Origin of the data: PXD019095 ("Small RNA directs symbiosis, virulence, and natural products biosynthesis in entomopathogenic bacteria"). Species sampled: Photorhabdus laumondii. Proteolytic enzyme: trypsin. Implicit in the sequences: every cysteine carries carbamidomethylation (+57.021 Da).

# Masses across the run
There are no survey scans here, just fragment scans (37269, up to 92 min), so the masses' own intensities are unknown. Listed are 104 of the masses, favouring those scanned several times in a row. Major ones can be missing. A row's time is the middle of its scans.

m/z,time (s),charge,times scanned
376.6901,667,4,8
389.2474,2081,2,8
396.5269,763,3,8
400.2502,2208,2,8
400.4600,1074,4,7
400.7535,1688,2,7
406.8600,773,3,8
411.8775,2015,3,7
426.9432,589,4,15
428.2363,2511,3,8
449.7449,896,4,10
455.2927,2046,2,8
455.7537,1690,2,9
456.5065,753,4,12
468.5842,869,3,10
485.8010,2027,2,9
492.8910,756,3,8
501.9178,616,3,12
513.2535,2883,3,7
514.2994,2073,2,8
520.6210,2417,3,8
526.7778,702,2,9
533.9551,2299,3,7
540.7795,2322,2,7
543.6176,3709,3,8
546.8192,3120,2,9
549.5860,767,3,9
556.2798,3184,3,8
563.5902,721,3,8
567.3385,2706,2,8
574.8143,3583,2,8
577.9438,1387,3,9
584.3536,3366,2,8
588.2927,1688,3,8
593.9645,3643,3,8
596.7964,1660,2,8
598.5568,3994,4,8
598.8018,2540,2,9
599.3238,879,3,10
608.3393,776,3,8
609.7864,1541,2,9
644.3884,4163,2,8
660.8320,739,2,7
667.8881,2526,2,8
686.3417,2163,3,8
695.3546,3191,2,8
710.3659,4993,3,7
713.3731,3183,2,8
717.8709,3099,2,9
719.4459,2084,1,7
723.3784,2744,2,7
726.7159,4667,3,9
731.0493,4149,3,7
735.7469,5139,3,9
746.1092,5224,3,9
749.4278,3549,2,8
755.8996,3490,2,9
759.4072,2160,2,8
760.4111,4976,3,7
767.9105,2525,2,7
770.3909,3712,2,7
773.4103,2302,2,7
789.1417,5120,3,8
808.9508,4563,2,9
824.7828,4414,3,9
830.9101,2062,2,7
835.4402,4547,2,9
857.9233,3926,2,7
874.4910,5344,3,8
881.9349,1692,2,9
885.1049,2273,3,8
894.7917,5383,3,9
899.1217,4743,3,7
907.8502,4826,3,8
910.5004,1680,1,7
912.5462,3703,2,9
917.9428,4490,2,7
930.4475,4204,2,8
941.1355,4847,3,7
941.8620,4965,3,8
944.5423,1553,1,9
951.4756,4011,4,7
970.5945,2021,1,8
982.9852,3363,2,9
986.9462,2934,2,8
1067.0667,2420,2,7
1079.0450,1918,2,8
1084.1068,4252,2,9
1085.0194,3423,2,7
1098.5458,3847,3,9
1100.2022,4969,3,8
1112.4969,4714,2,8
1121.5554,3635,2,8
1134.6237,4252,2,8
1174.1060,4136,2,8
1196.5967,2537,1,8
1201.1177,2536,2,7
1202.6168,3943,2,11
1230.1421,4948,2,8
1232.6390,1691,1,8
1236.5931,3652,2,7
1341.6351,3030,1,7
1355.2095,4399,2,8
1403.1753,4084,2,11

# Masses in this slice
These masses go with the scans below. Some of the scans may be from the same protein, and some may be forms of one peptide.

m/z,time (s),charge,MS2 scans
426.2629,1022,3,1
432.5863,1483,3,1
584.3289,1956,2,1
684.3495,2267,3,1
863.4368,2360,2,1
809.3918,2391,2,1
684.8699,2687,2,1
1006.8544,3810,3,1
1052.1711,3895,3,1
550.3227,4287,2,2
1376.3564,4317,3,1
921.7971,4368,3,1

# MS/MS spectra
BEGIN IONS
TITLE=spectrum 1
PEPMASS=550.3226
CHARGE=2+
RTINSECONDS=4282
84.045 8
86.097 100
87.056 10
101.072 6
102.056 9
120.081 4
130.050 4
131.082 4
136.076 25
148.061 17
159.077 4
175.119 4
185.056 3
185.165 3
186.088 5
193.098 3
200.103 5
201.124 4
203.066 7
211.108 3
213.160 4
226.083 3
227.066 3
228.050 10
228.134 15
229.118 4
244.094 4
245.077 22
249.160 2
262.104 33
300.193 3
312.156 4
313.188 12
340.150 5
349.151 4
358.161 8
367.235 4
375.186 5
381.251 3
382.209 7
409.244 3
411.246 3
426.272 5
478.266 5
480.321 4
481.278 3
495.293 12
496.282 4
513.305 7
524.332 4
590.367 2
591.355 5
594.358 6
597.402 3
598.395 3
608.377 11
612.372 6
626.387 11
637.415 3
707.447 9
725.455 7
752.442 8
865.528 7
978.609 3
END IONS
Assignment: QALLSLVLNE
Certainty: 0.99
Peak assignments:
mz,ion
84.045,imm(E-H2O)
86.097,imm(L/I)
87.056,imm(N)
101.072,a1
102.056,imm(E)
130.050,y1-H2O
148.061,y1
185.165,int. LV-CO
200.103,b2
201.124,int. LS
213.160,int. LV
228.134,int. LN
244.094,y2-H2O
245.077,y2-NH3
262.104,y2
300.193,int. SLV
313.188,b3
358.161,y3-NH3
375.186,y3
409.244,b4-NH3
426.272,b4
495.293,b5-H2O
496.282,b5-NH3
513.305,b5
598.395,a6
608.377,b6-H2O
626.387,b6
707.447,b7-H2O
725.455,b7
Probable second peptide in the scan: TGYGQYLLDLLHVR/3 at m/z 549.97, with b2 159.077, y1 175.119, y3 411.246, y4 524.332, y5 637.415, y6 752.442, y7 865.528, y8 978.609

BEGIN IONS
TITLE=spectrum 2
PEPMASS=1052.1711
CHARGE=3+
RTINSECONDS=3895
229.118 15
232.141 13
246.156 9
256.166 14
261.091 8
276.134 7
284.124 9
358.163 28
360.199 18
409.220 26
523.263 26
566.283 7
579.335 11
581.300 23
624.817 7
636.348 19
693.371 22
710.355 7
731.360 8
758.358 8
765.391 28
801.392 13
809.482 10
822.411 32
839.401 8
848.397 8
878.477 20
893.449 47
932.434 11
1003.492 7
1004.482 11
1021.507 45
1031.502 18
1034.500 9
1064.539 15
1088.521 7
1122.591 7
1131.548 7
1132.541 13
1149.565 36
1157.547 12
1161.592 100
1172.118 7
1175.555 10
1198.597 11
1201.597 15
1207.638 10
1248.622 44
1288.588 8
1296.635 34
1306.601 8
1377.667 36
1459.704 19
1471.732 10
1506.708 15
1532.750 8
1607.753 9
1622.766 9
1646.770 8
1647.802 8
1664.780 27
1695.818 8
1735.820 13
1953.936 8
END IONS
Assignment: IDEITADVDKTPYAYYFQQAENGIYAR
Certainty: 0.99
Peak assignments:
mz,ion
229.118,b2
246.156,y2
276.134,int. FQ
358.163,b3
409.220,y3
566.283,y10-H2O++
579.335,y5
693.371,y6
731.360,b13++
758.358,b7
822.411,y7
893.449,y8
1003.492,b17++
1004.482,y9-NH3
1021.507,y9
1131.548,b19++
1132.541,y10-NH3
1149.565,y10
1201.597,b11
1288.588,b22++
1296.635,y11
1459.704,y12
1532.750,b14
1622.766,y13
1695.818,b15
1953.936,y16
Probable second peptide in the scan: AIAAGASCVMVGSMLAGTEESPGEIELYQGR/3 at m/z 1052.17, with y2 232.141, b3 256.166, y3 360.199, y4 523.263, y5 636.348, y6 765.391, b9 801.392, y7 878.477, b10 932.434, b11 1031.502, y9 1064.539, b12 1088.521, y10 1161.592, b13 1175.555, y11 1248.622, b14 1306.601, y12 1377.667, y13 1506.708, y14 1607.753, y15 1664.780, y16 1735.820

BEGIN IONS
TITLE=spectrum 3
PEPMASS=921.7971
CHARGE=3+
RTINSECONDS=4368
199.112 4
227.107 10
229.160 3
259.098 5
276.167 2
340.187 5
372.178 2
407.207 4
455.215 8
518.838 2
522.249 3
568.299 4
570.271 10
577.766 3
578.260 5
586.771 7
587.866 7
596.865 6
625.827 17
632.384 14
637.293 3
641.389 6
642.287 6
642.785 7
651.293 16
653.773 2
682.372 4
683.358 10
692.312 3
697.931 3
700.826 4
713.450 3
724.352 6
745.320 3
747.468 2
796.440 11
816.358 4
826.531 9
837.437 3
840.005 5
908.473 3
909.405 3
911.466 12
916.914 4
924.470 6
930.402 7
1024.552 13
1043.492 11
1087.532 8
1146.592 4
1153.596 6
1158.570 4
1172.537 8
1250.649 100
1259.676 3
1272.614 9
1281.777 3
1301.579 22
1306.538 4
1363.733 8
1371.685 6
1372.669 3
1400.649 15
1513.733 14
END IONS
Assignment: GATYSQHANIEEVLPELDILYMTR
Certainty: 0.99
Peak assignments:
mz,ion
199.112,int. PE-CO
227.107,int. PE
259.098,int. EE
276.167,y2
340.187,int. LPE
372.178,int. IEE
407.207,y3
455.215,int. PELD
522.249,b10++
568.299,y9-H2O++
570.271,y4
577.766,b11-H2O++
578.260,b11-NH3++
586.771,b11++
625.827,y10++
642.287,b12-H2O++
642.785,b12-NH3++
651.293,b12++
682.372,y11++
683.358,y5
692.312,b13-NH3++
700.826,b13++
745.320,b7
796.440,y6
816.358,b8
911.466,y7
930.402,b9
1024.552,y8
1043.492,b10
1153.596,y9
1172.537,b11
1250.649,y10
1301.579,b12
1363.733,y11
1372.669,a13
1400.649,b13
1513.733,b14

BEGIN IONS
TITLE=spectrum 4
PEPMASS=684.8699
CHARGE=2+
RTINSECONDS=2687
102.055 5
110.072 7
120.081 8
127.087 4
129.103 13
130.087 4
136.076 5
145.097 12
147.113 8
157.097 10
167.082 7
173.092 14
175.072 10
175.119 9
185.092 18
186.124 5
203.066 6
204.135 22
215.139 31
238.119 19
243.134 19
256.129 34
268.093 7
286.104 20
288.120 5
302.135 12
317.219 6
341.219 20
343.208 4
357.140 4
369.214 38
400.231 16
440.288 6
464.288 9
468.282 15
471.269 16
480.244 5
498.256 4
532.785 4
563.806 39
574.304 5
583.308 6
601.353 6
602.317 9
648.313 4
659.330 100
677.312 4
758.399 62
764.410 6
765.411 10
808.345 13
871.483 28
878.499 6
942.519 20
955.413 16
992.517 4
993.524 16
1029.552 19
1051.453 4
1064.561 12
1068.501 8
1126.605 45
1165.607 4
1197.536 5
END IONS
Assignment: LEPSALVGMAGPAR
Certainty: 0.99
Peak assignments:
mz,ion
102.055,imm(E)
129.103,int. VG-CO
157.097,int. VG
167.082,int. PS-H2O
175.119,y1
185.092,int. PS
215.139,a2
238.119,int. PSA-H2O
243.134,b2
256.129,int. PSA
341.219,int. ALVG
343.208,y3
369.214,int. PSAL
400.231,y4
468.282,int. PSALV
471.269,y5
480.244,b5-H2O
498.256,b5
563.806,y12++
659.330,y7
758.399,y8
871.483,y9
942.519,y10
1029.552,y11
1126.605,y12
Probable second peptide in the scan: DSTADLYHFIGK/2 at m/z 683.84, with y1 147.113, b2 203.066, y2 204.135, y3 317.219, y4 464.288, y5 601.353, y6 764.410, y8 992.517

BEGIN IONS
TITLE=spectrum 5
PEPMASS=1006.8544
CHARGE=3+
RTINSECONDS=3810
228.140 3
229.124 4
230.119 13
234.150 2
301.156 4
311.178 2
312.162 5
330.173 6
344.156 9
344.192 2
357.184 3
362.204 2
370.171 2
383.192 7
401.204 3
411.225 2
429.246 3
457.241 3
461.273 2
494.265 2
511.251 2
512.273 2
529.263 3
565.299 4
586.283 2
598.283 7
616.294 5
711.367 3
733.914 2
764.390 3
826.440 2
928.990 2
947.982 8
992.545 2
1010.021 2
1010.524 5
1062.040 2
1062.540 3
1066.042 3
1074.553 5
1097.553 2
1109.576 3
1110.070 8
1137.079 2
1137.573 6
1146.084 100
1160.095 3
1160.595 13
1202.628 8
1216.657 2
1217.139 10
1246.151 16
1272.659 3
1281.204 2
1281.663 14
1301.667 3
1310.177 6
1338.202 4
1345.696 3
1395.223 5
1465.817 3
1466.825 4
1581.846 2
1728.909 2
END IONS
Assignment: no peptide assigned
Several fragments fit a peptide of similar m/z: TQNIELTAQYQFDFGLRPSLAYVQSK/3 at m/z 1006.52, with b3 344.156, y3 362.204, b4 457.241, y4 461.273, b5 586.283, y9 992.545, y13 1465.817

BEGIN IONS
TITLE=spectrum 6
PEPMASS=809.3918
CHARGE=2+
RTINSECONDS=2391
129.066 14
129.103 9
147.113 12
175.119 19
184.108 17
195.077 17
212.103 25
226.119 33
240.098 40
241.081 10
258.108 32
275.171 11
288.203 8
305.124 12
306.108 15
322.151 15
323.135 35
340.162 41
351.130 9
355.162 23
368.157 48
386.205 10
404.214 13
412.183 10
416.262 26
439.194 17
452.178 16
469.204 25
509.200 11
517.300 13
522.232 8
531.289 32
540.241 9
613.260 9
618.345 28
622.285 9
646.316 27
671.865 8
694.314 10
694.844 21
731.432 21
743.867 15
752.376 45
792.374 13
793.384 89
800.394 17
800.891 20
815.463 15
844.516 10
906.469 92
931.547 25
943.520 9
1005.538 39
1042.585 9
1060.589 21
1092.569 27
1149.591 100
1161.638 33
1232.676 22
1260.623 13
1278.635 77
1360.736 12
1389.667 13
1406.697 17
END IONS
Assignment: unknown

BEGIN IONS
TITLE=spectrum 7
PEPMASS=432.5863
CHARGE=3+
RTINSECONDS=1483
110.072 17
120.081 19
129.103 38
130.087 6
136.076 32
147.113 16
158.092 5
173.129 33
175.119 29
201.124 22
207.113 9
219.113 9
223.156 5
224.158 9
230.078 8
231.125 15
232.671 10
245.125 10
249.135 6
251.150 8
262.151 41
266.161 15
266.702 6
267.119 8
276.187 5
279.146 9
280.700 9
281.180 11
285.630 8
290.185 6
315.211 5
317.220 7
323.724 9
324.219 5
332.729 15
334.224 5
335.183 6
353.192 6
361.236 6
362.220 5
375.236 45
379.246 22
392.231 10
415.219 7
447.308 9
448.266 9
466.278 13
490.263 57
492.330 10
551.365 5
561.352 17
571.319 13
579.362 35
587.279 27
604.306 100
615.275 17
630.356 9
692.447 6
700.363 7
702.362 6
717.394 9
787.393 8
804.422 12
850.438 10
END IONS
Assignment: KHIISINDLSR
Certainty: 0.99
Peak assignments:
mz,ion
110.072,imm(H)
158.092,y1-NH3
173.129,int. IS-CO
175.119,y1
201.124,int. IS
223.156,int. HI-CO
230.078,int. ND
245.125,y2-NH3
249.135,b2-NH3
251.150,int. HI
262.151,y2
266.161,b2
281.180,b5-H2O++
290.185,b5++
361.236,b3-H2O
362.220,b3-NH3
375.236,y3
379.246,b3
490.263,y4
492.330,b4
551.365,a5
561.352,b5-H2O
579.362,b5
587.279,y5-NH3
604.306,y5
692.447,b6
700.363,y6-NH3
717.394,y6
787.393,y7-NH3
804.422,y7

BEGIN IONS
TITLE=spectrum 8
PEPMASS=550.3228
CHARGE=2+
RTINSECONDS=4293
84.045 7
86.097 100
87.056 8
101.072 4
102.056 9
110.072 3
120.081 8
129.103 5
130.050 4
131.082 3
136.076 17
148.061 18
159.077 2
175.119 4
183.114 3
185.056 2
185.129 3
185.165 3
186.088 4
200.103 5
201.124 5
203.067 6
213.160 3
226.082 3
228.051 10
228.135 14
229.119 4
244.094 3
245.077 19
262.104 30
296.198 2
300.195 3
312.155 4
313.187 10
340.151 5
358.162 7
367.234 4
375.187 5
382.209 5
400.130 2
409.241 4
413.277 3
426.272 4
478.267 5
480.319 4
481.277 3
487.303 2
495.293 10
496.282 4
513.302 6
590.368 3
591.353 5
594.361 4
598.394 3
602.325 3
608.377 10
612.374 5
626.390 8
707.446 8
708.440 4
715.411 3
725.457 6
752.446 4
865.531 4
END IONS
The same precursor as scan 1 and at about the same time. The peaks in common include scan 1's b3, b4, b5, b6, b7, y1, y2 and y3.
Assignment: QALLSLVLNE
Certainty: 0.99
Peak assignments:
mz,ion
84.045,imm(E-H2O)
86.097,imm(L/I)
87.056,imm(N)
101.072,a1
102.056,imm(E)
130.050,y1-H2O
148.061,y1
183.114,int. LS-H2O
185.129,int. AL
185.165,int. LV-CO
200.103,b2
201.124,int. LS
213.160,int. LV
228.135,int. LN
244.094,y2-H2O
245.077,y2-NH3
262.104,y2
300.195,int. SLV
313.187,b3
358.162,y3-NH3
375.187,y3
409.241,b4-NH3
413.277,int. LSLV
426.272,b4
495.293,b5-H2O
496.282,b5-NH3
513.302,b5
598.394,a6
608.377,b6-H2O
626.390,b6
707.446,b7-H2O
708.440,b7-H2O isotope
725.457,b7

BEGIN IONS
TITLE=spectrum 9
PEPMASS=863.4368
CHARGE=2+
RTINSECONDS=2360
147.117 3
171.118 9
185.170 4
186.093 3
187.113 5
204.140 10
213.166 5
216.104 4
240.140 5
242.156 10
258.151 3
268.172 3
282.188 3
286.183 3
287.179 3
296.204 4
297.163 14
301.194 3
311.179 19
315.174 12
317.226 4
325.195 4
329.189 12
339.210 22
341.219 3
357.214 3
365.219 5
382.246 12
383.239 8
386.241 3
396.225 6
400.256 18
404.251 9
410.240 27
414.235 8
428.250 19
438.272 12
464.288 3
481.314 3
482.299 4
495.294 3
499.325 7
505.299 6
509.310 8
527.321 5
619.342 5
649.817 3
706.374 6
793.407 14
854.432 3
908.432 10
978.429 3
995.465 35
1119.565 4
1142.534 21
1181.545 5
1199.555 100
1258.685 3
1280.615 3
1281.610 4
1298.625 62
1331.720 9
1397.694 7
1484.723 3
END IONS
Assignment: LGASVVGFSDSSNTSLGK
Certainty: 0.99
Peak assignments:
mz,ion
357.214,int. ASVV
386.241,y4-H2O
400.256,a5
404.251,y4
410.240,b5-H2O
428.250,b5
499.325,a6
505.299,y5
509.310,b6-H2O
527.321,b6
619.342,y6
649.817,y13++
706.374,y7
793.407,y8
854.432,parent-H2O++
908.432,y9
978.429,y10-NH3
995.465,y10
1142.534,y11
1181.545,y12-H2O
1199.555,y12
1280.615,y13-H2O
1281.610,y13-NH3
1298.625,y13
1397.694,y14
1484.723,y15

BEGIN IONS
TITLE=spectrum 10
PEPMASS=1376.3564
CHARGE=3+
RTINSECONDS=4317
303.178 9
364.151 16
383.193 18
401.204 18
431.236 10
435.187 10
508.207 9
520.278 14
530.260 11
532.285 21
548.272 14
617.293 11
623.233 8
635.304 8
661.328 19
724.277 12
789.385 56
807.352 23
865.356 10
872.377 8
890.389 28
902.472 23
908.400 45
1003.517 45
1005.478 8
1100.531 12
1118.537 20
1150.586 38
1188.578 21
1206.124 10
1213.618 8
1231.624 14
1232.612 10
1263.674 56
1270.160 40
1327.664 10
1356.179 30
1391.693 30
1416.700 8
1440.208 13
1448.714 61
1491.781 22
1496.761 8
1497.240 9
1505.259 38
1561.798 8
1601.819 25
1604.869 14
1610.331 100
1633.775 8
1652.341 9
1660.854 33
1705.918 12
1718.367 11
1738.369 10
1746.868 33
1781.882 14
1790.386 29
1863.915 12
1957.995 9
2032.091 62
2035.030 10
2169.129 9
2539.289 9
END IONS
Assignment: LASEFSGDTPIINAGDGANQHPTQTLLDLFTIQETQQR
Certainty: 0.99
Peak assignments:
mz,ion
303.178,y2
364.151,int. SEF
383.193,b4-H2O
401.204,b4
431.236,y3
435.187,int. ASEF
520.278,a5
530.260,b5-H2O
532.285,y4
548.272,b5
617.293,b6-H2O
635.304,b6
661.328,y5
789.385,y6
807.352,b8
890.389,b9-H2O
902.472,y7
908.400,b9
1003.517,y8
1100.531,b11-H2O
1118.537,b11
1150.586,y9
1206.124,y20++
1213.618,b12-H2O
1231.624,b12
1232.612,b12 isotope
1263.674,y10
1270.160,y22++
1327.664,y23++
1356.179,y24++
1391.693,y25++
1416.700,b14
1440.208,y26-NH3++
1448.714,y26++
1491.781,y12
1505.259,y27++
1561.798,y28++
1601.819,y29-NH3++
1604.869,y13
1610.331,y29++
1652.341,y30-NH3++
1660.854,y30++
1705.918,y14
1718.367,y31++
1738.369,y32-NH3++
1746.868,y32++
1781.882,y33-NH3++
1790.386,y33++
1863.915,y34++
2032.091,y17
2169.129,y18
2539.289,y22

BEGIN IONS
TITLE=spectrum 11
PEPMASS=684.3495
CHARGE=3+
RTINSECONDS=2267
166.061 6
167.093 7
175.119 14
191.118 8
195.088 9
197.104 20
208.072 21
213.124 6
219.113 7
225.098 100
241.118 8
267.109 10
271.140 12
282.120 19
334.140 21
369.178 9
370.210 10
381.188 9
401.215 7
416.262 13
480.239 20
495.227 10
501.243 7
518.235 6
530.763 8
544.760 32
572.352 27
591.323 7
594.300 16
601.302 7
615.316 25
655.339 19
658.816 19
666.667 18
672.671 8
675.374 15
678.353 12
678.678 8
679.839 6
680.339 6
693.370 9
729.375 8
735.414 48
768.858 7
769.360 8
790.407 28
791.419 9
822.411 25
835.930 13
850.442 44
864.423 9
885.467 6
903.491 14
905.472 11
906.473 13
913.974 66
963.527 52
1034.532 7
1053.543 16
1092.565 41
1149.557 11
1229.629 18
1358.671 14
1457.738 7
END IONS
Assignment: SHGVNVVEHELDYGVAVAR
Certainty: 0.99
Peak assignments:
mz,ion
167.093,int. HG-CO
175.119,y1
195.088,int. HG
197.104,a2
225.098,b2
267.109,int. EH
271.140,int. GVN
282.120,b3
370.210,int. GVNV
381.188,b4
416.262,y4
480.239,b9++
495.227,b5
544.760,b10++
572.352,y6
594.300,b6
601.302,b11++
615.316,y11++
655.339,y18+++
658.816,b12++
678.678,parent-NH3+++
679.839,y12++
680.339,y12++ isotope
693.370,b7
729.375,y13++
735.414,y7
768.858,b14++
769.360,b14++ isotope
822.411,b8
835.930,y15++
850.442,y8
885.467,y16++
913.974,y17++
963.527,y9
1092.565,y10
1229.629,y11
1358.671,y12
1457.738,y13
Probable second peptide in the scan: FADMIDGQTITR/2 at m/z 684.34, with b2 219.113, b3 334.140, y6 675.374, y7 790.407, y8 903.491, y9 1034.532, y10 1149.557

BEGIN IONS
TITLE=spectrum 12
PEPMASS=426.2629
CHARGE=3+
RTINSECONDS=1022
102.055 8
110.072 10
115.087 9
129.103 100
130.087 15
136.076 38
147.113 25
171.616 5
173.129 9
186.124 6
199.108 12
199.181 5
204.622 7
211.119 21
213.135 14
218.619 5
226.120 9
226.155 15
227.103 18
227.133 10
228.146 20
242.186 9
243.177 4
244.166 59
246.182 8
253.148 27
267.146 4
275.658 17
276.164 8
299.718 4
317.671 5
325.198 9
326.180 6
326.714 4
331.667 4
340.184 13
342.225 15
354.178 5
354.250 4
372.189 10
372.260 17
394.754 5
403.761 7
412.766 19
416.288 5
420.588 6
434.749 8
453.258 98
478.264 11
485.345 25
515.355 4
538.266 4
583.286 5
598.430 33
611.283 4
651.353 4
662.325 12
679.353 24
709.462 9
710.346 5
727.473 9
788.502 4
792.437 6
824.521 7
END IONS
Assignment: ARPQPELLKPK
Certainty: 0.99
Peak assignments:
mz,ion
102.055,imm(E)
129.103,y1-H2O
130.087,y1-NH3
147.113,y1
199.108,int. PE-CO
211.119,b2-NH3
218.619,b4-NH3++
226.120,int. PQ
226.155,y2-H2O
227.103,int. PE
227.133,b4++
228.146,b2
242.186,int. LK
243.177,y4++
244.166,y2
267.146,b5-NH3++
275.658,b5++
276.164,b5++ isotope
299.718,y5++
325.198,b3
331.667,b6-NH3++
340.184,b6++
354.250,y3-H2O
372.260,y3
403.761,y7-H2O++
412.766,y7++
420.588,parent-NH3+++
453.258,b4
485.345,y4
598.430,y5
651.353,a6
662.325,b6-NH3
679.353,b6
709.462,y6-H2O
727.473,y6
792.437,b7
824.521,y7
Probable second peptide in the scan: GGKEPNYSSEHVAVVK/4 at m/z 425.97, with y2 246.182, b4 372.189, y4 416.288, y5 515.355, b6 583.286

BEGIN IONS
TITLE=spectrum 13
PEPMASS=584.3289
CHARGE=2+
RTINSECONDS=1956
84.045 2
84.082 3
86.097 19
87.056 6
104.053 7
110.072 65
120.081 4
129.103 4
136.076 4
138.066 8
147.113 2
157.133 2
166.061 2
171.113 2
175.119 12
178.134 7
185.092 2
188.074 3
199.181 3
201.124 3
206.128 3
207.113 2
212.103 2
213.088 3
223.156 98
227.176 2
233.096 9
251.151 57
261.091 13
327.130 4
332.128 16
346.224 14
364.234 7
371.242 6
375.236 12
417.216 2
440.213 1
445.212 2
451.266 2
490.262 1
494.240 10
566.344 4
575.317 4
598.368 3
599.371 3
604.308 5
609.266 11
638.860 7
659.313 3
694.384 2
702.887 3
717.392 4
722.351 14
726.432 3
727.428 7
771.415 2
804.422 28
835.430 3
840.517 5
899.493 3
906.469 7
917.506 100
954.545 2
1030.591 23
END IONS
Against scan 7, the neutral mass is about 128.09 Da lighter. Recurring here: scan 7's y1, y3, y4, y5, y6 and y7. Moved by the same mass: scan 7's b3 to 251.151 (b2 here), b4 to 364.234 (b3 here), b5 to 451.266 (b4 here).
Assignment: HIISINDLSR
Certainty: 0.99
Peak assignments:
mz,ion
86.097,imm(L/I)
87.056,imm(N)
110.072,imm(H)
175.119,y1
199.181,int. II-CO
201.124,int. IS
223.156,a2
227.176,int. II
251.151,b2
346.224,b3-H2O
364.234,b3
375.236,y3
451.266,b4
490.262,y4
604.308,y5
717.392,y6
804.422,y7
899.493,y8-H2O
917.506,y8
1030.591,y9
Probable second peptide in the scan: DPNLQNIPVR/2 at m/z 583.32, with b2 213.088, b3 327.130, y3 371.242, b4 440.213, y5 598.368, y6 726.432

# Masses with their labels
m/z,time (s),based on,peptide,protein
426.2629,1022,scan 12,ARPQPELLKPK,pyrB
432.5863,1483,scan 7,KHIISINDLSR,pyrB
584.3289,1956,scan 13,HIISINDLSR,pyrB
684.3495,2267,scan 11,SHGVNVVEHELDYGVAVAR,dsdA
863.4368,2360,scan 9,LGASVVGFSDSSNTSLGK,pyrB
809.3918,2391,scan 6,unlabelled,-
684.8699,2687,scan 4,LEPSALVGMAGPAR,dsdA
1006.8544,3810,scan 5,unlabelled,-
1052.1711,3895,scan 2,IDEITADVDKTPYAYYFQQAENGIYAR,pyrB
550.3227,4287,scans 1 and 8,QALLSLVLNE,pyrB
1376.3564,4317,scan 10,LASEFSGDTPIINAGDGANQHPTQTLLDLFTIQETQQR,pyrB
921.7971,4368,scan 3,GATYSQHANIEEVLPELDILYMTR,pyrB

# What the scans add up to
- Scans 1, 2, 3, 7, 8, 9, 10, 12 and 13: 8 peptides of Aspartate carbamoyltransferase catalytic subunit (pyrB, Q7MZ16). These scans cover residues 8-18, 33-43, 67-84, 115-152, 207-230 and 271-307 of its 307 residues.
- Scans 4 and 11: 2 peptides of D-serine dehydratase (dsdA, Q7N5H9). These scans cover residues 204-222 and 383-396 of its 443 residues.